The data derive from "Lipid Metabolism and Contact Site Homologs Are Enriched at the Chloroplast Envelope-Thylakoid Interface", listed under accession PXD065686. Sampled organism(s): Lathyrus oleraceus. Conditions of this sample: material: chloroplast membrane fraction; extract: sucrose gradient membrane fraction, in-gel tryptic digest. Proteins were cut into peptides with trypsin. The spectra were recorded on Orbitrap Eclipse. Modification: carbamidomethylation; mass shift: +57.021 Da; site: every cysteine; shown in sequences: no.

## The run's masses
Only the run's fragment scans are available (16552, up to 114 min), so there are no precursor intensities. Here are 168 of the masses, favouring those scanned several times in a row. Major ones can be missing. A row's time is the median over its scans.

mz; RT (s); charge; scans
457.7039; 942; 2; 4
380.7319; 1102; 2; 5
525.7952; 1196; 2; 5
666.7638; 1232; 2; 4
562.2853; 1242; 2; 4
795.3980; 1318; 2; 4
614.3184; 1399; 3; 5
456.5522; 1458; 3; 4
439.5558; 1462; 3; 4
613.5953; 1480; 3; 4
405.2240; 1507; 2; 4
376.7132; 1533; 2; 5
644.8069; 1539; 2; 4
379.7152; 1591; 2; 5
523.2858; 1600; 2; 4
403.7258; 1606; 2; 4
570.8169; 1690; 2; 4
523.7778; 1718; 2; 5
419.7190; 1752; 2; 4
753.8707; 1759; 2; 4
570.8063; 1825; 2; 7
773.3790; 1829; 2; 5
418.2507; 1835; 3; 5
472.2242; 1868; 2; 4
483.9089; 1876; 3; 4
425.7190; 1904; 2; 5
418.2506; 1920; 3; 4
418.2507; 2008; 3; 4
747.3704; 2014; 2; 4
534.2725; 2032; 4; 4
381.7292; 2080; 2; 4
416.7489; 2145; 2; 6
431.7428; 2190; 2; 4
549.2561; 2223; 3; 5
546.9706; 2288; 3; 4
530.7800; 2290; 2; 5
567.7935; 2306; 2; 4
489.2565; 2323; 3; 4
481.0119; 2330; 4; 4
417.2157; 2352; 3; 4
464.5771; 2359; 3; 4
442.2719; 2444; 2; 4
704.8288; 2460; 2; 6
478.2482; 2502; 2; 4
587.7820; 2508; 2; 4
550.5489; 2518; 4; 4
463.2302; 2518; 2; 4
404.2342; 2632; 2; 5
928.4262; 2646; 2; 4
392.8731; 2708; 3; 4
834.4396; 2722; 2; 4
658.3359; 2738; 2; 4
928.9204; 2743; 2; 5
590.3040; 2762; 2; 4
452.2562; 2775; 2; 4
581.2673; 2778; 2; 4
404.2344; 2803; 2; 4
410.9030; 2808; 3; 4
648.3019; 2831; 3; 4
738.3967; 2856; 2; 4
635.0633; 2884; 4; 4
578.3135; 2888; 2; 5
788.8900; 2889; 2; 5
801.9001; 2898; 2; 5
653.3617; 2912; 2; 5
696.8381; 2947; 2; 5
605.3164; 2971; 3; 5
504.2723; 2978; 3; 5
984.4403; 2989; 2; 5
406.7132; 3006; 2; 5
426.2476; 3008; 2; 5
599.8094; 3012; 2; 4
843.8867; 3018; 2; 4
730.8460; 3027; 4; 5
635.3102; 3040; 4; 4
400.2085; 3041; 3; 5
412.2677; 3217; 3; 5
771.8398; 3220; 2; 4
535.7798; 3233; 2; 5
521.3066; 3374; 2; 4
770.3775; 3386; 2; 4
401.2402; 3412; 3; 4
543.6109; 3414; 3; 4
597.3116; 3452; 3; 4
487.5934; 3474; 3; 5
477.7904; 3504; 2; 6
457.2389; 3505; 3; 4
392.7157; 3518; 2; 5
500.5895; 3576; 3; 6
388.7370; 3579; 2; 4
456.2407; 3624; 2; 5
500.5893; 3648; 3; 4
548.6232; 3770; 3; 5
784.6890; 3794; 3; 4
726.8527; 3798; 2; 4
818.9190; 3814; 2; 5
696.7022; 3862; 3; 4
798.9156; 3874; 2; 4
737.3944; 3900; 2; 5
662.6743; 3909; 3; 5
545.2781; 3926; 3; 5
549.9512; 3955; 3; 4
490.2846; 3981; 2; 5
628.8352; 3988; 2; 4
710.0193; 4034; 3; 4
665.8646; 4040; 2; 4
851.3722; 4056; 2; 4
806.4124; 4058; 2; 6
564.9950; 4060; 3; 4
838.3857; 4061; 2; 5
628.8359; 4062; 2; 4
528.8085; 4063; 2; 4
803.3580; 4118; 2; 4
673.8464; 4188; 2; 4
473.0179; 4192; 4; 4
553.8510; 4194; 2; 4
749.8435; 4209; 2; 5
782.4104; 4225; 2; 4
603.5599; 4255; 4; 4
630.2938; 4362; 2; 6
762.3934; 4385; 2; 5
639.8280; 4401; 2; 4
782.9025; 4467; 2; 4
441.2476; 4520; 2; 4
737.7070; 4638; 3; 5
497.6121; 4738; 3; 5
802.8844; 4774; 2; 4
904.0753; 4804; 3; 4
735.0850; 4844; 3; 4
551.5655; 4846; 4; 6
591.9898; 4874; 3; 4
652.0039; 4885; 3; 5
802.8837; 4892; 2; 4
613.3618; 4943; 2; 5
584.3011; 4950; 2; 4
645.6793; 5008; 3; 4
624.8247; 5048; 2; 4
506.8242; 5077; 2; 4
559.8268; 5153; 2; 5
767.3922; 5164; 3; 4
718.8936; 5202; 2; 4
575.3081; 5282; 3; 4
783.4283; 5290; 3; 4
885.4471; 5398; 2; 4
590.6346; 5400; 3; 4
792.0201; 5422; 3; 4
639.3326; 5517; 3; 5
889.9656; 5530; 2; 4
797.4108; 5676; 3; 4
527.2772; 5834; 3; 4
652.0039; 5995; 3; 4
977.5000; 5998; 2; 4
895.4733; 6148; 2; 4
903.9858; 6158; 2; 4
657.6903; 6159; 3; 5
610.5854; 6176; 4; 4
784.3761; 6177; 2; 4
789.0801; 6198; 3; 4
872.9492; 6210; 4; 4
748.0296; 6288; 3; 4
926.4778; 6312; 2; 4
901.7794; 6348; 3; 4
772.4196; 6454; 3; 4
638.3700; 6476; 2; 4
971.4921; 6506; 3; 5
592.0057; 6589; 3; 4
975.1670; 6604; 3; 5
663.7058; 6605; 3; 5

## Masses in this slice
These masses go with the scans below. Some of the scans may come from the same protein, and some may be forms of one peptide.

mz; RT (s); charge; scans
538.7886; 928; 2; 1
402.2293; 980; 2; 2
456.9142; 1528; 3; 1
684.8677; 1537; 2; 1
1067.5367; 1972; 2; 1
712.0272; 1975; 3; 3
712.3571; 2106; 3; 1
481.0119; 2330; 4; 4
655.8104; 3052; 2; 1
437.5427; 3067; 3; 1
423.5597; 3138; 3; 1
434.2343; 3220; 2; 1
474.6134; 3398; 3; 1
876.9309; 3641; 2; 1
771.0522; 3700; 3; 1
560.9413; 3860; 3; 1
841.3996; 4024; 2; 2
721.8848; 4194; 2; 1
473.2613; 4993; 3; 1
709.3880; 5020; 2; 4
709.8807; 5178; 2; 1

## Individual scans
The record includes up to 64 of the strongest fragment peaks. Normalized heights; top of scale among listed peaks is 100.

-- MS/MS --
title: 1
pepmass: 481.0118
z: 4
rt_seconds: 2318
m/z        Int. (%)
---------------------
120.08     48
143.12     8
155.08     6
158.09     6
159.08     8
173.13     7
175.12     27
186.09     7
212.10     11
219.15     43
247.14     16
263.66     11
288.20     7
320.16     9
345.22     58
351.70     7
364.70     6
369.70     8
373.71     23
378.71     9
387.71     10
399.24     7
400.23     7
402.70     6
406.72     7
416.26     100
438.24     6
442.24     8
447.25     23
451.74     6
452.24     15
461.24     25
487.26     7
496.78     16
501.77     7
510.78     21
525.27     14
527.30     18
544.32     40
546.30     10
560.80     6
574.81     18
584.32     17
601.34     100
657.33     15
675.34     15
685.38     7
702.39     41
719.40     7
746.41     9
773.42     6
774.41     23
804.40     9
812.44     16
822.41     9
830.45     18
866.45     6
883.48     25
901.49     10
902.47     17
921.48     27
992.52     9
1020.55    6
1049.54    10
Candidates, best first:
1. RKDSSTVFVAGATGQAGIR, 99%
Assignments: [(120.08, "F immonium"), (158.09, "y(1)-17"), (159.08, "TG internal"), (175.12, "y(1)"), (186.09, "GQ internal"), (219.15, "VF-28 internal"), (247.14, "VF internal"), (288.20, "y(2)"), (345.22, "y(3)"), (351.70, "y(7)^2+"), (378.71, "b(7)-18^2+"), (387.71, "b(7)^2+"), (399.24, "y(4)-17"), (400.23, "b(3)"), (406.72, "y(9)-18^2+"), (416.26, "y(4)"), (442.24, "y(10)-18^2+"), (452.24, "b(8)-18^2+"), (461.24, "b(8)^2+"), (487.26, "b(4)"), (501.77, "b(9)-18^2+"), (510.78, "b(9)^2+"), (527.30, "y(5)-17"), (544.32, "y(5)"), (546.30, "b(10)^2+"), (574.81, "b(11)^2+"), (584.32, "y(6)-17"), (601.34, "y(6)"), (657.33, "b(6)-18"), (675.34, "b(6)"), (702.39, "y(7)"), (746.41, "a(7)"), (773.42, "y(8)"), (774.41, "b(7)"), (812.44, "y(9)-18"), (830.45, "y(9)"), (883.48, "y(10)-18"), (901.49, "y(10)"), (921.48, "b(8)"), (1020.55, "b(9)")]

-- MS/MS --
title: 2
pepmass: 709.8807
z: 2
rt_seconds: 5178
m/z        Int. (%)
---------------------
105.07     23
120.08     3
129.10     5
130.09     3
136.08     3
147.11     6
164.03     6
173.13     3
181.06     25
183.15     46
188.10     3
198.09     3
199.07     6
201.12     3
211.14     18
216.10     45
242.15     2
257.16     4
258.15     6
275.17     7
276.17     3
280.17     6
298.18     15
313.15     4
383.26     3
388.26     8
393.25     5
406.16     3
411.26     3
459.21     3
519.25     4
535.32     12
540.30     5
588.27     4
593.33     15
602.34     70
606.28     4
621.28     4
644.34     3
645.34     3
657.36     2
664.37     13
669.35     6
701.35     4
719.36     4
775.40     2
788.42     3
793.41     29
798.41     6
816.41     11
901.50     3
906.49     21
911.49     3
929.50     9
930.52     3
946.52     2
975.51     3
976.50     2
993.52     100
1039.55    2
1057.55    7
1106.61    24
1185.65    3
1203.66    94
Candidates, best first:
1. SQPLSIQ[+0.9840]EFLQK, 99%
Assignments: [(120.08, "F immonium"), (129.10, "y(1)-18"), (130.09, "y(1)-17"), (147.11, "y(1)"), (173.13, "LS-28 internal"), (183.15, "PL-28 internal"), (188.10, "a(2)"), (198.09, "b(2)-18"), (199.07, "b(2)-17"), (201.12, "LS internal"), (211.14, "PL internal"), (216.10, "b(2)"), (242.15, "LQ internal"), (257.16, "y(2)-18"), (258.15, "y(2)-17"), (275.17, "y(2)"), (280.17, "PLS-18 internal"), (298.18, "PLS internal"), (313.15, "b(3)"), (388.26, "y(3)"), (406.16, "Q[+0.9840]EF internal"), (411.26, "PLSI internal"), (459.21, "SIQ[+0.9840]E internal"), (519.25, "IQ[+0.9840]EF internal"), (535.32, "y(4)"), (540.30, "PLSIQ[+0.9840] internal"), (593.33, "y(10)-18^2+"), (602.34, "y(10)^2+"), (657.36, "y(11)-18^2+"), (664.37, "y(5)"), (669.35, "PLSIQ[+0.9840]E internal"), (775.40, "y(6)-18"), (793.41, "y(6)"), (906.49, "y(7)"), (975.51, "y(8)-18"), (976.50, "y(8)-17"), (993.52, "y(8)"), (1106.61, "y(9)"), (1185.65, "y(10)-18"), (1203.66, "y(10)")]

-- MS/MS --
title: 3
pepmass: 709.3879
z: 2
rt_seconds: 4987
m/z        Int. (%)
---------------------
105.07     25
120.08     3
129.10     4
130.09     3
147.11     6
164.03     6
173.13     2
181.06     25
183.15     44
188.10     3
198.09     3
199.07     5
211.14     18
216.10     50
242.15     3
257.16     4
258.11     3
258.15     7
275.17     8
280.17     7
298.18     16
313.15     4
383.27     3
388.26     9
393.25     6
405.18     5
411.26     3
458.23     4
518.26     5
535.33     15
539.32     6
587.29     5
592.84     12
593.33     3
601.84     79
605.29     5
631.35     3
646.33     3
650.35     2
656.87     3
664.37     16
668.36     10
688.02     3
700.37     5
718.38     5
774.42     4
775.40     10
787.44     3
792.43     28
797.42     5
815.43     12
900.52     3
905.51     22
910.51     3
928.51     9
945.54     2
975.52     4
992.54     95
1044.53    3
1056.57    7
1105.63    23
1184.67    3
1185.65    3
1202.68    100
Against scan 2, the neutral mass is about 0.99 Da lighter. Shared peaks include scan 2's b(2), b(3), y(1), y(2), y(3), y(4) and y(5). Shifted by that mass: that scan's y(6) to 792.43, y(7) to 905.51, y(8) to 992.54, y(9) to 1105.63, y(10) to 1202.68.
Candidates, best first:
1. SQPLSIQEFLQK, 99%
Assignments: [(120.08, "F immonium"), (129.10, "y(1)-18"), (130.09, "y(1)-17"), (147.11, "y(1)"), (183.15, "PL-28 internal"), (188.10, "a(2)"), (198.09, "b(2)-18"), (199.07, "b(2)-17"), (211.14, "PL internal"), (216.10, "b(2)"), (242.15, "IQ internal"), (257.16, "y(2)-18"), (258.11, "QE internal"), (258.15, "y(2)-17"), (275.17, "y(2)"), (280.17, "PLS-18 internal"), (298.18, "PLS internal"), (313.15, "b(3)"), (388.26, "y(3)"), (405.18, "QEF internal"), (411.26, "PLSI internal"), (458.23, "SIQE internal"), (518.26, "IQEF internal"), (535.33, "y(4)"), (539.32, "PLSIQ internal"), (592.84, "y(10)-18^2+"), (593.33, "y(10)-17^2+"), (601.84, "y(10)^2+"), (656.87, "y(11)-18^2+"), (664.37, "y(5)"), (668.36, "PLSIQE internal"), (774.42, "y(6)-18"), (775.40, "y(6)-17"), (792.43, "y(6)"), (905.51, "y(7)"), (975.52, "y(8)-17"), (992.54, "y(8)"), (1105.63, "y(9)"), (1184.67, "y(10)-18"), (1185.65, "y(10)-17"), (1202.68, "y(10)")]

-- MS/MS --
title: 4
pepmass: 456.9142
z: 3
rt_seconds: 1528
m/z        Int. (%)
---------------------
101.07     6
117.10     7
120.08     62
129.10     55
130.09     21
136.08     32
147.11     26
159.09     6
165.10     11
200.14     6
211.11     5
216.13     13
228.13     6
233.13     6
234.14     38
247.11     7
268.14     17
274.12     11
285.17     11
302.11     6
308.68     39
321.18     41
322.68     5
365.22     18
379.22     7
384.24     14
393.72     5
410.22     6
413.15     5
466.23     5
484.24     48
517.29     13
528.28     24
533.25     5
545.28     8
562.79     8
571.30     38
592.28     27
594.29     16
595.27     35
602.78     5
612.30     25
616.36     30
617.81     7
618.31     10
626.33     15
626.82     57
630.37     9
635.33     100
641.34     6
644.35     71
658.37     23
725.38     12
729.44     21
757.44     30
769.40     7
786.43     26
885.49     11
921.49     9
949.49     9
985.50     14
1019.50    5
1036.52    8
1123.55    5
Candidates, best first:
1. VQRPYLQYSSK, 99%
Assignments: [(101.07, "Q immonium"), (129.10, "y(1)-18"), (130.09, "y(1)-17"), (136.08, "Y immonium"), (147.11, "y(1)"), (200.14, "a(2)"), (211.11, "b(2)-17"), (216.13, "y(2)-18"), (228.13, "b(2)"), (234.14, "y(2)"), (285.17, "QR internal"), (321.18, "y(3)"), (322.68, "b(5)^2+"), (379.22, "b(6)^2+"), (384.24, "b(3)"), (466.23, "y(4)-18"), (484.24, "y(4)"), (545.28, "QRPY internal"), (562.79, "y(9)-17^2+"), (571.30, "y(9)^2+"), (594.29, "y(5)-18"), (595.27, "y(5)-17"), (612.30, "y(5)"), (616.36, "a(5)"), (626.33, "y(10)-18^2+"), (626.82, "y(10)-17^2+"), (635.33, "y(10)^2+"), (644.35, "b(5)"), (725.38, "y(6)"), (729.44, "a(6)"), (757.44, "b(6)"), (885.49, "b(7)"), (985.50, "y(8)")]

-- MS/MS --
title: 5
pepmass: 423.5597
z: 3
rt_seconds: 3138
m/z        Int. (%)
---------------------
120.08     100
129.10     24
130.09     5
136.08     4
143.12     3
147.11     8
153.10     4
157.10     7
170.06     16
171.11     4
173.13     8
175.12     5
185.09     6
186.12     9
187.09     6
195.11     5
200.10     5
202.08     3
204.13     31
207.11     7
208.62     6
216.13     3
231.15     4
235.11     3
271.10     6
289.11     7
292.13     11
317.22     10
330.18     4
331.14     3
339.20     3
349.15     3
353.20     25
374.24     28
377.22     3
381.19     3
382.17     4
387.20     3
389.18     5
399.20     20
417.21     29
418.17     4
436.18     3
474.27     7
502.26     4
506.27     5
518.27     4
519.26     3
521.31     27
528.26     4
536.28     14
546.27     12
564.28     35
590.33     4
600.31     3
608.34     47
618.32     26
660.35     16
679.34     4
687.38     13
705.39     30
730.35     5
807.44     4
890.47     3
Candidates, best first:
1. KSGGSFPSFGLGK, 99%
Assignments: [(120.08, "F immonium"), (129.10, "y(1)-18"), (130.09, "y(1)-17"), (143.12, "GL-28 internal"), (147.11, "y(1)"), (157.10, "PS-28 internal"), (171.11, "GL internal"), (185.09, "PS internal"), (186.12, "y(2)-18"), (200.10, "b(5)-18^2+"), (202.08, "SGG internal"), (204.13, "y(2)"), (207.11, "SF-28 internal"), (216.13, "b(2)"), (235.11, "SF internal"), (289.11, "SGGS internal"), (292.13, "GSF internal"), (317.22, "y(3)"), (330.18, "b(4)"), (349.15, "GGSF internal"), (353.20, "y(7)^2+"), (374.24, "y(4)"), (389.18, "GSFP internal"), (399.20, "b(5)-18"), (417.21, "b(5)"), (502.26, "PSFGL internal"), (521.31, "y(5)"), (536.28, "a(6)"), (546.27, "b(6)-18"), (564.28, "b(6)"), (590.33, "y(6)-18"), (608.34, "y(6)"), (687.38, "y(7)-18"), (705.39, "y(7)"), (730.35, "b(8)-18")]

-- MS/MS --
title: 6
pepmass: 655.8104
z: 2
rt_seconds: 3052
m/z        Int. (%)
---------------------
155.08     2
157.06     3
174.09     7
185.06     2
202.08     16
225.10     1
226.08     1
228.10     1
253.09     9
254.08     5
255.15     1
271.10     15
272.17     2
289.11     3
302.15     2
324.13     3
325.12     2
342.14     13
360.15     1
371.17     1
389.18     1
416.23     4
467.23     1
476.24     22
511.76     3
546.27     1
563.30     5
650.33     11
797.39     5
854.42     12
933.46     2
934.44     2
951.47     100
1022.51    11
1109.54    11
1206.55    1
Candidates, best first:
1. NSSAPGFSFGSPR, 99%
Assignments: [(155.08, "PG internal"), (174.09, "a(2)"), (185.06, "b(2)-17"), (202.08, "b(2)"), (255.15, "y(2)-17"), (271.10, "b(3)-18"), (272.17, "y(2)"), (289.11, "b(3)"), (302.15, "PGF internal"), (342.14, "b(4)-18"), (360.15, "b(4)"), (389.18, "PGFS internal"), (416.23, "y(4)"), (467.23, "y(9)-18^2+"), (476.24, "y(9)^2+"), (511.76, "y(10)^2+"), (546.27, "y(5)-17"), (563.30, "y(5)"), (650.33, "y(6)"), (797.39, "y(7)"), (854.42, "y(8)"), (933.46, "y(9)-18"), (934.44, "y(9)-17"), (951.47, "y(9)"), (1022.51, "y(10)"), (1109.54, "y(11)")]

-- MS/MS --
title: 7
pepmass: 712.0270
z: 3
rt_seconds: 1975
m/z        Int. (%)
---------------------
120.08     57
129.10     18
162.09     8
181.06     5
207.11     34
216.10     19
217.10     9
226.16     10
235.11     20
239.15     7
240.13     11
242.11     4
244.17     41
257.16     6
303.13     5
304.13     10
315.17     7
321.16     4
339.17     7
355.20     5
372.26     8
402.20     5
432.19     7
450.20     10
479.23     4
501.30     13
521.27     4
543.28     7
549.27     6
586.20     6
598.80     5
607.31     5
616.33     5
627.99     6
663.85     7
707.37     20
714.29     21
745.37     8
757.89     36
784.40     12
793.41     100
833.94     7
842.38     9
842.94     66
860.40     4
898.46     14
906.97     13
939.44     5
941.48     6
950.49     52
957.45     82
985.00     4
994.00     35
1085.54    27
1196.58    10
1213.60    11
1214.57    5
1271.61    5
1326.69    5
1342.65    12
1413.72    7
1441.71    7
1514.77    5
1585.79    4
Candidates, best first:
1. FSSQVATSIQKPDEDEKPK, 99%
Assignments: [(120.08, "F immonium"), (129.10, "y(1)-18"), (207.11, "a(2)"), (216.10, "SQ internal"), (217.10, "b(2)-18"), (226.16, "y(2)-18"), (235.11, "b(2)"), (244.17, "y(2)"), (257.16, "QK internal"), (303.13, "SSQ internal"), (304.13, "b(3)-18"), (315.17, "SQV internal"), (355.20, "EKP internal"), (372.26, "y(3)"), (402.20, "SSQV internal"), (432.19, "b(4)-18"), (450.20, "b(4)"), (479.23, "y(8)^2+"), (501.30, "y(4)"), (521.27, "a(5)"), (543.28, "y(9)^2+"), (549.27, "b(5)"), (586.20, "PDEDE internal"), (598.80, "y(10)-17^2+"), (607.31, "y(10)^2+"), (616.33, "y(5)"), (663.85, "y(11)^2+"), (707.37, "y(12)^2+"), (714.29, "PDEDEK internal"), (745.37, "y(6)"), (757.89, "y(13)^2+"), (784.40, "y(14)-18^2+"), (793.41, "y(14)^2+"), (833.94, "y(15)-18^2+"), (842.38, "y(7)-18"), (842.94, "y(15)^2+"), (860.40, "y(7)"), (898.46, "y(16)-17^2+"), (906.97, "y(16)^2+"), (939.44, "y(8)-18"), (941.48, "y(17)-18^2+"), (950.49, "y(17)^2+"), (957.45, "y(8)"), (985.00, "y(18)-18^2+"), (994.00, "y(18)^2+"), (1085.54, "y(9)"), (1196.58, "y(10)-17"), (1213.60, "y(10)"), (1326.69, "y(11)"), (1413.72, "y(12)"), (1514.77, "y(13)"), (1585.79, "y(14)")]

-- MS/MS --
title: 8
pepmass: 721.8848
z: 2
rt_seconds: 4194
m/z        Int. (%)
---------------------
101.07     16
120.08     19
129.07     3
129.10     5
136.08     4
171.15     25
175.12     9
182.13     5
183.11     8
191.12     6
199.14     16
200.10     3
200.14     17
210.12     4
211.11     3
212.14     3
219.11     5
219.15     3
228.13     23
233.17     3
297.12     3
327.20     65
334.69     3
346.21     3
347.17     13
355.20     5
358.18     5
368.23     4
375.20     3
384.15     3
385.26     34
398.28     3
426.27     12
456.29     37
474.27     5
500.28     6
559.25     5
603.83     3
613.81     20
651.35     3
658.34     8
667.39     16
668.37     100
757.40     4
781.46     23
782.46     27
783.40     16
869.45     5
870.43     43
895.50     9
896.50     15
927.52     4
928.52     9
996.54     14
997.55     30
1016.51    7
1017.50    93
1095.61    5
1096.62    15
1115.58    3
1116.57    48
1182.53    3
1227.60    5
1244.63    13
Candidates, best first:
1. VVQVFSDPN[+0.9840]APLR, 98%
Assignments: [(101.07, "Q immonium"), (120.08, "F immonium"), (171.15, "a(2)"), (175.12, "y(1)"), (199.14, "b(2)"), (200.14, "VQ-28 internal"), (228.13, "VQ internal"), (327.20, "b(3)"), (334.69, "y(6)^2+"), (368.23, "y(3)-17"), (375.20, "QVF internal"), (385.26, "y(3)"), (398.28, "a(4)"), (426.27, "b(4)"), (456.29, "y(4)"), (474.27, "VQVF internal"), (613.81, "y(11)-18^2+"), (651.35, "y(6)-17"), (668.37, "y(6)"), (783.40, "y(7)"), (870.43, "y(8)"), (1017.50, "y(9)"), (1116.57, "y(10)"), (1227.60, "y(11)-17"), (1244.63, "y(11)")]

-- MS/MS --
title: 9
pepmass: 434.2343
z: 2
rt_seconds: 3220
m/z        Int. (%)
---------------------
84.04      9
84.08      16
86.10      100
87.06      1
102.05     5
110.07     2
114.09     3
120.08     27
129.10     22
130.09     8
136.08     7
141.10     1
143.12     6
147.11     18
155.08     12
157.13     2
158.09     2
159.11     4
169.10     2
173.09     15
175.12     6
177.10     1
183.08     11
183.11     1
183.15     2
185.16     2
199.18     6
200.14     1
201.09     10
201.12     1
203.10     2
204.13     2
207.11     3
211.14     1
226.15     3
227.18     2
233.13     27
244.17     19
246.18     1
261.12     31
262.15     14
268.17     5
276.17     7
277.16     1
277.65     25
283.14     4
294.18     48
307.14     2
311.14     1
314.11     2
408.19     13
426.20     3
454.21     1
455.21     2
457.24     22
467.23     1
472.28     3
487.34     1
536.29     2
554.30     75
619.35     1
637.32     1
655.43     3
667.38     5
Candidates, best first:
1. EAIPYFK, 99%
Assignments: [(84.04, "E-18 immonium"), (84.08, "K-17 immonium"), (86.10, "L/I immonium"), (102.05, "a(1)"), (120.08, "F immonium"), (129.10, "y(1)-18"), (130.09, "y(1)-17"), (136.08, "Y immonium"), (147.11, "y(1)"), (173.09, "a(2)"), (183.08, "b(2)-18"), (183.15, "IP-28 internal"), (201.09, "b(2)"), (211.14, "IP internal"), (233.13, "PY-28 internal"), (261.12, "PY internal"), (276.17, "y(2)-18"), (277.16, "y(2)-17"), (277.65, "y(4)^2+"), (283.14, "YF-28 internal"), (294.18, "y(2)"), (311.14, "YF internal"), (408.19, "PYF internal"), (457.24, "y(3)"), (536.29, "y(4)-18"), (554.30, "y(4)"), (667.38, "y(5)")]

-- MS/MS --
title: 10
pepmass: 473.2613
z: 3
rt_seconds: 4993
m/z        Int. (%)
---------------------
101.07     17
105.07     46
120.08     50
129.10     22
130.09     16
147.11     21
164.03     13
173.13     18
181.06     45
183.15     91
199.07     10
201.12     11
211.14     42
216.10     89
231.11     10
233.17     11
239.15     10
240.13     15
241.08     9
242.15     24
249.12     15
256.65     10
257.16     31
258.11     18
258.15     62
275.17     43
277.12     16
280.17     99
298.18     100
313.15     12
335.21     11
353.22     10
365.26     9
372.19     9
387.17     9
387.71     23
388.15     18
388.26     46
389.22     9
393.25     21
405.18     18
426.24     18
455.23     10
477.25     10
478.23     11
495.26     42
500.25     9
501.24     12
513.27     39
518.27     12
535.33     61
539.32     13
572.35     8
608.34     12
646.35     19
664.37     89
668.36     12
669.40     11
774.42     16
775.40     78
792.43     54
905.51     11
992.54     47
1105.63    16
The same neutral mass as scan 3, in a different charge state and at about the same time. The peaks in common include that scan's y(2), y(3), y(4), y(5), y(6), y(7), y(8) and y(9).
Candidates, best first:
1. SQPLSIQEFLQK, 99%
Assignments: [(101.07, "Q immonium"), (120.08, "F immonium"), (129.10, "y(1)-18"), (130.09, "y(1)-17"), (147.11, "y(1)"), (173.13, "LS-28 internal"), (183.15, "PL-28 internal"), (199.07, "b(2)-17"), (201.12, "LS internal"), (211.14, "PL internal"), (216.10, "b(2)"), (242.15, "IQ internal"), (249.12, "EF-28 internal"), (257.16, "y(2)-18"), (258.11, "QE internal"), (258.15, "y(2)-17"), (275.17, "y(2)"), (277.12, "EF internal"), (280.17, "PLS-18 internal"), (298.18, "PLS internal"), (313.15, "b(3)"), (387.17, "QEF-18 internal"), (387.71, "y(6)-18^2+"), (388.26, "y(3)"), (389.22, "FLQ internal"), (405.18, "QEF internal"), (426.24, "b(4)"), (495.26, "b(5)-18"), (513.27, "b(5)"), (535.33, "y(4)"), (539.32, "PLSIQ internal"), (608.34, "b(6)-18"), (646.35, "y(5)-18"), (664.37, "y(5)"), (668.36, "PLSIQE internal"), (774.42, "y(6)-18"), (775.40, "y(6)-17"), (792.43, "y(6)"), (905.51, "y(7)"), (992.54, "y(8)"), (1105.63, "y(9)")]

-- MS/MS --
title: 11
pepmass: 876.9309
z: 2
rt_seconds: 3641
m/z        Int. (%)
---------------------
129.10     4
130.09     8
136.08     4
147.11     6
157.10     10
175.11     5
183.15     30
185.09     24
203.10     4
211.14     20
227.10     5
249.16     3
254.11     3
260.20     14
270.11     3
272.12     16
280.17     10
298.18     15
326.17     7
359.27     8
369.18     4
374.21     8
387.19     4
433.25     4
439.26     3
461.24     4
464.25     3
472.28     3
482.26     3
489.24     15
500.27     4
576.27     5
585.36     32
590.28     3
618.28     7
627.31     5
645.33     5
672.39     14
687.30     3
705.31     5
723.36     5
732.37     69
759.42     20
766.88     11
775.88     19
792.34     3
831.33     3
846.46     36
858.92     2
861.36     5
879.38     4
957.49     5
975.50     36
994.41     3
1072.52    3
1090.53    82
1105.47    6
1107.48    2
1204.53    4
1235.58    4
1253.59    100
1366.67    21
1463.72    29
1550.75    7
Candidates, best first:
1. TTSPLYDESSSPEVLK, 99%
Assignments: [(129.10, "y(1)-18"), (130.09, "y(1)-17"), (136.08, "Y immonium"), (147.11, "y(1)"), (175.11, "a(2)"), (183.15, "PL-28 internal"), (185.09, "b(2)-18"), (203.10, "b(2)"), (211.14, "PL internal"), (227.10, "PE internal"), (260.20, "y(2)"), (272.12, "b(3)-18"), (280.17, "SPL-18 internal"), (298.18, "SPL internal"), (326.17, "PEV internal"), (359.27, "y(3)"), (369.18, "b(4)-18"), (374.21, "PLY internal"), (387.19, "b(4)"), (439.26, "PEVL internal"), (461.24, "SPLY internal"), (472.28, "a(5)"), (482.26, "b(5)-18"), (489.24, "PLYD internal"), (500.27, "b(5)"), (585.36, "y(5)"), (618.28, "PLYDE internal"), (645.33, "b(6)-18"), (672.39, "y(6)"), (705.31, "PLYDES internal"), (723.36, "y(13)-18^2+"), (732.37, "y(13)^2+"), (759.42, "y(7)"), (766.88, "y(14)-18^2+"), (775.88, "y(14)^2+"), (846.46, "y(8)"), (957.49, "y(9)-18"), (975.50, "y(9)"), (1072.52, "y(10)-18"), (1090.53, "y(10)"), (1235.58, "y(11)-18"), (1253.59, "y(11)"), (1366.67, "y(12)"), (1463.72, "y(13)"), (1550.75, "y(14)")]

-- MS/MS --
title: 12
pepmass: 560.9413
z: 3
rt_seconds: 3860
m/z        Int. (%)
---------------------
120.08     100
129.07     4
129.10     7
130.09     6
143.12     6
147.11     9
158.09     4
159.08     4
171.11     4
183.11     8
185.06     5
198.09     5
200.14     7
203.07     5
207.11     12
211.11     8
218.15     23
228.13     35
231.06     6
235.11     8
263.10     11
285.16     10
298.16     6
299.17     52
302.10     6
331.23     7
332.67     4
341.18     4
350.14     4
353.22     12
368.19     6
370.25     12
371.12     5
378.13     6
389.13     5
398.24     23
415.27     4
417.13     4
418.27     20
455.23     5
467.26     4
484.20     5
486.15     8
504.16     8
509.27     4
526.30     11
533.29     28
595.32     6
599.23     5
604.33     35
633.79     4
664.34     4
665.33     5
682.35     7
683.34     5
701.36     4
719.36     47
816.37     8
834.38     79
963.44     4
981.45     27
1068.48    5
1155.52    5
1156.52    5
Candidates, best first:
1. LNAVQSSFDDADSIAK, 99%
Assignments: [(120.08, "F immonium"), (129.10, "y(1)-18"), (130.09, "y(1)-17"), (143.12, "AV-28 internal"), (147.11, "y(1)"), (171.11, "AV internal"), (185.06, "DS-18 internal"), (200.14, "a(2)"), (203.07, "DS internal"), (207.11, "SF-28 internal"), (211.11, "b(2)-17"), (218.15, "y(2)"), (228.13, "b(2)"), (231.06, "DD internal"), (235.11, "SF internal"), (263.10, "FD internal"), (285.16, "NAV internal"), (299.17, "b(3)"), (302.10, "DDA internal"), (331.23, "y(3)"), (350.14, "SFD internal"), (370.25, "a(4)"), (378.13, "FDD internal"), (389.13, "DADS internal"), (398.24, "b(4)"), (417.13, "DDAD internal"), (418.27, "y(4)"), (509.27, "b(5)-17"), (526.30, "b(5)"), (533.29, "y(5)"), (595.32, "b(6)-18"), (604.33, "y(6)"), (682.35, "b(7)-18"), (719.36, "y(7)"), (816.37, "y(8)-18"), (834.38, "y(8)"), (963.44, "y(9)-18"), (981.45, "y(9)"), (1068.48, "y(10)"), (1155.52, "y(11)"), (1156.52, "y(11) isotope")]

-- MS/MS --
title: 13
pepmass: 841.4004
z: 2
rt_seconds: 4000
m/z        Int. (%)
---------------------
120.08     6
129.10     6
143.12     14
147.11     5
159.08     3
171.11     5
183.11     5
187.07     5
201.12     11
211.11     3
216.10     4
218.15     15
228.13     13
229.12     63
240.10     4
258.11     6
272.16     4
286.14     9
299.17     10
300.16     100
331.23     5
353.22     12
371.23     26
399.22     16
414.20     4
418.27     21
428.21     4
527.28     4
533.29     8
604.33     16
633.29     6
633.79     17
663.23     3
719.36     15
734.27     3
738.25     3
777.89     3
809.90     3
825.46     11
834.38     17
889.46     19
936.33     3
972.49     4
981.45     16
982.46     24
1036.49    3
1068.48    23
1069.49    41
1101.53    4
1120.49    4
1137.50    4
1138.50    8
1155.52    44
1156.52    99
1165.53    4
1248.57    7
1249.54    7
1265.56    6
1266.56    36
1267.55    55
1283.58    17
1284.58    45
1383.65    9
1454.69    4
Relative to scan 12, this peptide measures about 0.98 Da heavier. Recurring here: scan 12's y(4), y(5), y(6), y(7), y(8), y(9), y(10) and y(11). Shifted by that mass: that scan's b(2) to 229.12, b(3) to 300.16, b(4) to 399.22, b(5) to 527.28.
Candidates, best first:
1. LN[+0.9840]AVQSSFDDADSIAK, 95%
Assignments: [(120.08, "F immonium"), (129.10, "y(1)-18"), (143.12, "AV-28 internal"), (147.11, "y(1)"), (159.08, "N[+0.9840]A-28 internal"), (171.11, "AV internal"), (187.07, "N[+0.9840]A internal"), (201.12, "a(2)"), (211.11, "b(2)-18"), (216.10, "QS internal"), (218.15, "y(2)"), (228.13, "VQ internal"), (229.12, "b(2)"), (272.16, "a(3)"), (286.14, "N[+0.9840]AV internal"), (299.17, "AVQ internal"), (300.16, "b(3)"), (331.23, "y(3)"), (371.23, "a(4)"), (399.22, "b(4)"), (414.20, "N[+0.9840]AVQ internal"), (418.27, "y(4)"), (527.28, "b(5)"), (533.29, "y(5)"), (604.33, "y(6)"), (633.29, "y(12)-18^2+"), (719.36, "y(7)"), (834.38, "y(8)"), (981.45, "y(9)"), (1068.48, "y(10)"), (1137.50, "y(11)-18"), (1138.50, "y(11)-17"), (1155.52, "y(11)"), (1265.56, "y(12)-18"), (1266.56, "y(12)-17"), (1267.55, "y(12)-17 isotope"), (1283.58, "y(12)")]

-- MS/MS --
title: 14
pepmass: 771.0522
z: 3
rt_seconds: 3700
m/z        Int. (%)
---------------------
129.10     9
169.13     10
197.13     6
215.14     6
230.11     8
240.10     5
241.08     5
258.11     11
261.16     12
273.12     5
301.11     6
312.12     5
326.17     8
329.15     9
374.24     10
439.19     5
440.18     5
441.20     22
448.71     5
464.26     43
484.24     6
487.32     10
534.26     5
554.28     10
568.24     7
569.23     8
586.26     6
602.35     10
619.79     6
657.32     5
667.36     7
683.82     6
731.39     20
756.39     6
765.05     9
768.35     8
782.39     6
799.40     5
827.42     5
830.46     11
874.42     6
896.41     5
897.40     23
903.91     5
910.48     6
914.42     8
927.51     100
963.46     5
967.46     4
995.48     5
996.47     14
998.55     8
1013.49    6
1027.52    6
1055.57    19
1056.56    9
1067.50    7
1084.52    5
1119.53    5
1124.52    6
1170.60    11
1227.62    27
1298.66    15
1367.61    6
Candidates, best first:
1. QEAQEKAEVAGN[+0.9840]GAPVEDILNK, 98%
Assignments: [(129.10, "y(1)-18"), (169.13, "PV-28 internal"), (197.13, "PV internal"), (230.11, "a(2)"), (240.10, "b(2)-18"), (241.08, "b(2)-17"), (258.11, "b(2)"), (261.16, "y(2)"), (301.11, "AGN[+0.9840]G internal"), (312.12, "b(3)-17"), (326.17, "PVE internal"), (329.15, "b(3)"), (374.24, "y(3)"), (439.19, "b(4)-18"), (440.18, "b(4)-17"), (441.20, "PVED internal"), (448.71, "b(8)-18^2+"), (464.26, "y(8)^2+"), (487.32, "y(4)"), (534.26, "b(10)-17^2+"), (554.28, "PVEDI internal"), (568.24, "b(5)-18"), (602.35, "y(5)"), (619.79, "b(12)-18^2+"), (683.82, "b(14)-18^2+"), (731.39, "y(6)"), (765.05, "p-18^3+"), (768.35, "b(7)-17"), (830.46, "y(7)"), (896.41, "b(8)-18"), (897.40, "b(8)-17"), (903.91, "b(18)-18^2+"), (910.48, "y(8)-17"), (914.42, "b(8)"), (927.51, "y(8)"), (995.48, "b(9)-18"), (996.47, "b(9)-17"), (998.55, "y(9)"), (1013.49, "b(9)"), (1027.52, "y(20)^2+"), (1055.57, "y(10)"), (1067.50, "b(10)-17"), (1084.52, "b(10)"), (1124.52, "b(11)-17"), (1170.60, "y(11)"), (1227.62, "y(12)"), (1298.66, "y(13)"), (1367.61, "b(14)-17")]

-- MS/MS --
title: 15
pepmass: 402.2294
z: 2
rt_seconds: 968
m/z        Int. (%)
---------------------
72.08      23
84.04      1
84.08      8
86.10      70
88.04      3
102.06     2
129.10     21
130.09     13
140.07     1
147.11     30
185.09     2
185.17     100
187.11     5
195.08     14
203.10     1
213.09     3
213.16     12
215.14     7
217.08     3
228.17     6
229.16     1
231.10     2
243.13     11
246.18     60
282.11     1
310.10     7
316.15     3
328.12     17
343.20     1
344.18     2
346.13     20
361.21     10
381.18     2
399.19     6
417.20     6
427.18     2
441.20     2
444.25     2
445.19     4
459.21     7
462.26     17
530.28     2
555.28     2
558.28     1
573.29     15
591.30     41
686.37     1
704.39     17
Candidates, best first:
1. VIETDVK, 99%
Assignments: [(72.08, "V immonium"), (84.04, "E-18 immonium"), (84.08, "K-17 immonium"), (86.10, "L/I immonium"), (88.04, "D immonium"), (102.06, "E immonium"), (129.10, "y(1)-18"), (130.09, "y(1)-17"), (147.11, "y(1)"), (185.17, "a(2)"), (203.10, "ET-28 internal"), (213.09, "ET-18 internal"), (213.16, "b(2)"), (215.14, "IE-28 internal"), (217.08, "TD internal"), (228.17, "y(2)-18"), (229.16, "y(2)-17"), (231.10, "ET internal"), (243.13, "IE internal"), (246.18, "y(2)"), (316.15, "TDV internal"), (328.12, "ETD-18 internal"), (343.20, "y(3)-18"), (344.18, "y(3)-17"), (346.13, "ETD internal"), (361.21, "y(3)"), (444.25, "y(4)-18"), (445.19, "ETDV internal"), (459.21, "IETD internal"), (462.26, "y(4)"), (530.28, "a(5)"), (558.28, "b(5)"), (573.29, "y(5)-18"), (591.30, "y(5)"), (686.37, "y(6)-18"), (704.39, "y(6)")]

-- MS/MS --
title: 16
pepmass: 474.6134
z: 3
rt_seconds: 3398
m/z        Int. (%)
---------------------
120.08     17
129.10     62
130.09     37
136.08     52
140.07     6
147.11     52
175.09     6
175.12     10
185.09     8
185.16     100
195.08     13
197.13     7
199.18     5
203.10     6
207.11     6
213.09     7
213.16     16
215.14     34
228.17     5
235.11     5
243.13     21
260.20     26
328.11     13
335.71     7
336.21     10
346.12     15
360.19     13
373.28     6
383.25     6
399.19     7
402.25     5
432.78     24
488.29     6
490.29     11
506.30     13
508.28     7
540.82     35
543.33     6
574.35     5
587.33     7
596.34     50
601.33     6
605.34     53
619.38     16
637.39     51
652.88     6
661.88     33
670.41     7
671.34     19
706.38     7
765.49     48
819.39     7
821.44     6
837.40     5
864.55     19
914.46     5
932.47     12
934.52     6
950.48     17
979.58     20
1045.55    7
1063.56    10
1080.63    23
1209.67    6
Against scan 15, this peptide measures about 618.37 Da heavier. Shared peaks include scan 15's b(2) and y(1). Shifted by that mass: scan 15's y(2) to 864.55 (y(7) here), y(3) to 979.58 (y(8) here), y(4) to 1080.63 (y(9) here), y(5) to 1209.67 (y(10) here).
Candidates, best first:
1. VIETDVKYTLIK, 99%
Assignments: [(129.10, "y(1)-18"), (130.09, "y(1)-17"), (136.08, "Y immonium"), (147.11, "y(1)"), (185.16, "a(2)"), (197.13, "TL-18 internal"), (213.16, "b(2)"), (215.14, "TL internal"), (228.17, "VK internal"), (243.13, "IE internal"), (260.20, "y(2)"), (328.11, "ETD-18 internal"), (346.12, "ETD internal"), (373.28, "y(3)"), (383.25, "y(6)^2+"), (432.78, "y(7)^2+"), (490.29, "y(8)^2+"), (506.30, "KYTL internal"), (540.82, "y(9)^2+"), (596.34, "y(10)-18^2+"), (605.34, "y(10)^2+"), (619.38, "y(5)-18"), (637.39, "y(5)"), (652.88, "y(11)-18^2+"), (661.88, "y(11)^2+"), (765.49, "y(6)"), (864.55, "y(7)"), (979.58, "y(8)"), (1080.63, "y(9)"), (1209.67, "y(10)")]

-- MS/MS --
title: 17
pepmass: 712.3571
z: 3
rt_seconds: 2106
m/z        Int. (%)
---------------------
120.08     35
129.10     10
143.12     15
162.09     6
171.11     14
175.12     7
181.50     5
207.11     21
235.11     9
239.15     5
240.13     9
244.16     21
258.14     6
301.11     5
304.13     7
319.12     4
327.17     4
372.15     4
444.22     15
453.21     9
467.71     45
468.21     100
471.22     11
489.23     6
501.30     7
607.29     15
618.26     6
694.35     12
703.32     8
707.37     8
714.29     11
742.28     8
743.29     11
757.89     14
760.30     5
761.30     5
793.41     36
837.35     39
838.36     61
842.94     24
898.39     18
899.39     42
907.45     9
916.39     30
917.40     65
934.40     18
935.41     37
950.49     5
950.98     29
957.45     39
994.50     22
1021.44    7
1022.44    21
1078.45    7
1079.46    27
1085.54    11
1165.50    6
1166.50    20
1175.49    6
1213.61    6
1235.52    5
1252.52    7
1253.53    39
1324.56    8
Relative to scan 7, the neutral mass is about 0.99 Da heavier. The peaks in common include scan 7's y(4), y(8), y(9), y(10), y(12)^2+, y(13)^2+, y(14)^2+ and y(15)^2+. Shifted by that mass, divided by the ion's charge: scan 7's y(17)^2+ to 950.98, y(18)^2+ to 994.50.
Candidates, best first:
1. FSSQ[+0.9840]VATSIQKPDEDEKPK, 98%
Assignments: [(120.08, "F immonium"), (129.10, "y(1)-18"), (207.11, "a(2)"), (235.11, "b(2)"), (244.16, "y(2)"), (304.13, "b(3)-18"), (501.30, "y(4)"), (707.37, "y(12)^2+"), (714.29, "PDEDEK internal"), (757.89, "y(13)^2+"), (793.41, "y(14)^2+"), (842.94, "y(15)^2+"), (950.98, "y(17)^2+"), (957.45, "y(8)"), (994.50, "y(18)^2+"), (1085.54, "y(9)"), (1213.61, "y(10)")]

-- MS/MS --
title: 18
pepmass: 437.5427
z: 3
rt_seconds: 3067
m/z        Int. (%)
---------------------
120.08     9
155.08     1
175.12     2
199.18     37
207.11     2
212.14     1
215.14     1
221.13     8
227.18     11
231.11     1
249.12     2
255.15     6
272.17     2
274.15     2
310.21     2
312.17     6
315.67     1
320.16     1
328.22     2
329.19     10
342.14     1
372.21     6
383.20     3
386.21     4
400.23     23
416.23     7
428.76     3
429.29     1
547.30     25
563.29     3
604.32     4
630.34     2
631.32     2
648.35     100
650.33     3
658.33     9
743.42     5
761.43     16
Same neutral mass as scan 6, at another charge and at about the same time. The peaks in common include that scan's y(2), y(4), y(5) and y(6).
Candidates, best first:
1. NSSAPGFSFGSPR, 85%
Assignments: [(120.08, "F immonium"), (175.12, "y(1)"), (255.15, "y(2)-17"), (272.17, "y(2)"), (342.14, "b(4)-18"), (416.23, "y(4)"), (563.29, "y(5)"), (650.33, "y(6)")]
Another precursor seems to contribute: LLTFAGPR, 2+, precursor 437.76. Ions: b(2) 227.18, b(3) 328.22, y(3) 329.19, y(4) 400.23, y(5) 547.30, y(6) 648.35, y(7) 761.43

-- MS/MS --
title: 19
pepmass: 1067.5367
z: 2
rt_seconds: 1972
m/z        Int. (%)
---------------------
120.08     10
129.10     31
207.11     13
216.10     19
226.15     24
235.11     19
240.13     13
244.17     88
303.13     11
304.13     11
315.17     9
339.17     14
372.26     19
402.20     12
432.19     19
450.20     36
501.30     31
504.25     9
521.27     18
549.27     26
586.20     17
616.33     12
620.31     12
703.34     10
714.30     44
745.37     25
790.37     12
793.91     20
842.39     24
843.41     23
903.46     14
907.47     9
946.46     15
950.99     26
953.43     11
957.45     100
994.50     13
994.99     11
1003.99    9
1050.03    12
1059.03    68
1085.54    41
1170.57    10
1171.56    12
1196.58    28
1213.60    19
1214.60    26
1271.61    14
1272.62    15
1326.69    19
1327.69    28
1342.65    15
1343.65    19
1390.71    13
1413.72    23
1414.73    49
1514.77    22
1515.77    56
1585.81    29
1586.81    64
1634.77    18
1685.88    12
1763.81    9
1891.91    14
The same neutral mass as scan 7, at another charge and at about the same time. Shared peaks include that scan's y(6), y(8), y(9), y(10), y(11), y(12), y(13) and y(14).
Candidates, best first:
1. FSSQVATSIQKPDEDEKPK, 99%
Assignments: [(120.08, "F immonium"), (129.10, "y(1)-18"), (207.11, "a(2)"), (216.10, "SQ internal"), (226.15, "y(2)-18"), (235.11, "b(2)"), (244.17, "y(2)"), (303.13, "SSQ internal"), (304.13, "b(3)-18"), (315.17, "SQV internal"), (372.26, "y(3)"), (402.20, "SSQV internal"), (432.19, "b(4)-18"), (450.20, "b(4)"), (501.30, "y(4)"), (521.27, "a(5)"), (549.27, "b(5)"), (586.20, "PDEDE internal"), (616.33, "y(5)"), (620.31, "b(6)"), (703.34, "b(7)-18"), (714.30, "PDEDEK internal"), (745.37, "y(6)"), (790.37, "b(8)-18"), (842.39, "y(7)-18"), (903.46, "b(9)-18"), (957.45, "y(8)"), (1059.03, "p-17^2+"), (1085.54, "y(9)"), (1196.58, "y(10)-17"), (1213.60, "y(10)"), (1214.60, "y(10) isotope"), (1326.69, "y(11)"), (1327.69, "y(11) isotope"), (1413.72, "y(12)"), (1514.77, "y(13)"), (1585.81, "y(14)")]

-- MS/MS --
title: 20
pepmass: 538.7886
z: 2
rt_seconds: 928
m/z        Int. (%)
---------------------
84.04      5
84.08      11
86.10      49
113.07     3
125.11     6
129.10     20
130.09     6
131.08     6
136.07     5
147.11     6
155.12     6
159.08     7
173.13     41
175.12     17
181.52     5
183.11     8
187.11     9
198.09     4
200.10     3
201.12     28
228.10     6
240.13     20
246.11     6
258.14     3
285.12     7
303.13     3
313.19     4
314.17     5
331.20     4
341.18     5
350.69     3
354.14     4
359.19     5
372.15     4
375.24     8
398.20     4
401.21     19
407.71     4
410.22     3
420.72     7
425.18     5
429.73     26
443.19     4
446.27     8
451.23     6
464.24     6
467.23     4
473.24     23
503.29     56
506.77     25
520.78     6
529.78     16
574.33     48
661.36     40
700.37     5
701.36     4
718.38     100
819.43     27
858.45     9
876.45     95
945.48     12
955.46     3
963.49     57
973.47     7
Candidates, best first:
1. LSGTGSAGATVR, 99%
Assignments: [(86.10, "L/I immonium"), (131.08, "GT-28 internal"), (159.08, "GT internal"), (173.13, "a(2)"), (175.12, "y(1)"), (183.11, "b(2)-18"), (200.10, "AGA internal"), (201.12, "b(2)"), (228.10, "SGT-18 internal"), (240.13, "b(3)-18"), (246.11, "SGT internal"), (258.14, "b(3)"), (303.13, "SGTG internal"), (331.20, "a(4)"), (341.18, "b(4)-18"), (350.69, "y(8)-18^2+"), (359.19, "b(4)"), (375.24, "y(3)"), (398.20, "b(5)-18"), (401.21, "y(9)-18^2+"), (410.22, "y(9)^2+"), (429.73, "y(10)-18^2+"), (446.27, "y(4)"), (473.24, "y(11)-18^2+"), (503.29, "y(5)"), (529.78, "p-18^2+"), (574.33, "y(6)"), (661.36, "y(7)"), (700.37, "y(8)-18"), (701.36, "y(8)-17"), (718.38, "y(8)"), (819.43, "y(9)"), (858.45, "y(10)-18"), (876.45, "y(10)"), (945.48, "y(11)-18"), (963.49, "y(11)")]

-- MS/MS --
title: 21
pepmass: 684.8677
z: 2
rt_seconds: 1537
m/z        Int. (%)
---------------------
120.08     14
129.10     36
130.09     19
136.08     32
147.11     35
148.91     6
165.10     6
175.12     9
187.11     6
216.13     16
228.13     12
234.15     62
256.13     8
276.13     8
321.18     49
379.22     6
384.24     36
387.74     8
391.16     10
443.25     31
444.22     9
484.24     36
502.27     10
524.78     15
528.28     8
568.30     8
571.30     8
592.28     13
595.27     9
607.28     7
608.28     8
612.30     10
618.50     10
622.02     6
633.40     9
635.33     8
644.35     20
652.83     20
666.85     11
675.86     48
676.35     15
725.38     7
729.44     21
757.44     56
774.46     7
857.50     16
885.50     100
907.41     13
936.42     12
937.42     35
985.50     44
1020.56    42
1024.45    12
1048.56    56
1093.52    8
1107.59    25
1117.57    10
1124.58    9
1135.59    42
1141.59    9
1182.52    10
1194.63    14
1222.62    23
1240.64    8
Same neutral mass as scan 4, at another charge and at about the same time. Recurring here: scan 4's y(2), y(3), y(4), y(5), y(6), y(8), y(9)^2+ and y(10)^2+.
Candidates, best first:
1. VQRPYLQYSSK, 99%
Assignments: [(129.10, "y(1)-18"), (130.09, "y(1)-17"), (136.08, "Y immonium"), (147.11, "y(1)"), (216.13, "y(2)-18"), (228.13, "b(2)"), (234.15, "y(2)"), (321.18, "y(3)"), (379.22, "b(6)^2+"), (384.24, "b(3)"), (443.25, "b(7)^2+"), (484.24, "y(4)"), (502.27, "PYLQ internal"), (524.78, "b(8)^2+"), (568.30, "b(9)^2+"), (571.30, "y(9)^2+"), (595.27, "y(5)-17"), (612.30, "y(5)"), (635.33, "y(10)^2+"), (644.35, "b(5)"), (675.86, "p-18^2+"), (676.35, "p-17^2+"), (725.38, "y(6)"), (729.44, "a(6)"), (757.44, "b(6)"), (857.50, "a(7)"), (885.50, "b(7)"), (985.50, "y(8)"), (1020.56, "a(8)"), (1048.56, "b(8)"), (1107.59, "a(9)"), (1117.57, "b(9)-18"), (1124.58, "y(9)-17"), (1135.59, "b(9)"), (1194.63, "a(10)"), (1222.62, "b(10)")]

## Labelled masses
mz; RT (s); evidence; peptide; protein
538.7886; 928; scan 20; LSGTGSAGATVR; PGMP
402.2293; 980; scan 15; VIETDVK; NAD(P)-binding domain-containing protein (A0A9D4ZZT6)
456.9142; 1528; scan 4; VQRPYLQYSSK; Uncharacterized protein (A0A9D4WIW2)
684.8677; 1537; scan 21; VQRPYLQYSSK; Uncharacterized protein (A0A9D4WIW2)
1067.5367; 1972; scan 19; FSSQVATSIQKPDEDEKPK; NAD(P)-binding domain-containing protein (A0A9D4ZZT6)
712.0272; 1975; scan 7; FSSQVATSIQKPDEDEKPK; NAD(P)-binding domain-containing protein (A0A9D4ZZT6)
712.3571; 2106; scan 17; FSSQ[+0.9840]VATSIQKPDEDEKPK; NAD(P)-binding domain-containing protein (A0A9D4ZZT6)
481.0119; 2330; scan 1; RKDSSTVFVAGATGQAGIR; NAD(P)-binding domain-containing protein (A0A9D4ZZT6)
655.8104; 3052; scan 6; NSSAPGFSFGSPR; NAD(P)-binding domain-containing protein (A0A9D4ZZT6)
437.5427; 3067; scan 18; NSSAPGFSFGSPR; NAD(P)-binding domain-containing protein (A0A9D4ZZT6)
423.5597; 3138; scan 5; KSGGSFPSFGLGK; NAD(P)-binding domain-containing protein (A0A9D4ZZT6)
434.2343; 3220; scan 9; EAIPYFK; PGMP
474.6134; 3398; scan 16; VIETDVKYTLIK; NAD(P)-binding domain-containing protein (A0A9D4ZZT6)
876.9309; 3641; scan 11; TTSPLYDESSSPEVLK; Protein SLOW GREEN 1, chloroplastic (A0A9D4ZX40)
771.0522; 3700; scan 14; QEAQEKAEVAGN[+0.9840]GAPVEDILNK; NAD(P)-binding domain-containing protein (A0A9D4ZZT6)
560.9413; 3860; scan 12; LNAVQSSFDDADSIAK; NAD(P)-binding domain-containing protein (A0A9D4ZZT6)
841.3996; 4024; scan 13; LN[+0.9840]AVQSSFDDADSIAK; NAD(P)-binding domain-containing protein (A0A9D4ZZT6)
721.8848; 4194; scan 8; VVQVFSDPN[+0.9840]APLR; NAD(P)-binding domain-containing protein (A0A9D4ZZT6)
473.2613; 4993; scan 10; SQPLSIQEFLQK; NAD(P)-binding domain-containing protein (A0A9D4ZZT6)
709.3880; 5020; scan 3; SQPLSIQEFLQK; NAD(P)-binding domain-containing protein (A0A9D4ZZT6)
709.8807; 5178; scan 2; SQPLSIQ[+0.9840]EFLQK; NAD(P)-binding domain-containing protein (A0A9D4ZZT6)

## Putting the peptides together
- Scans 1, 2, 3, 5, 6, 7, 8, 10, 12, 13, 14, 15, 16, 17, 18 and 19: 10 peptides of NAD(P)-binding domain-containing protein (KIW84_075688, A0A9D4ZZT6). These scans cover residues 38-50, 92-123, 166-181, 254-277, 330-342, 386-407 and 420-438 of its 503 residues.
- Scans 9 and 20: 2 peptides of Phosphoglucomutase, chloroplastic (PGMP, Q9SM59). These scans cover residues 379-385 and 568-579 of its 626 residues.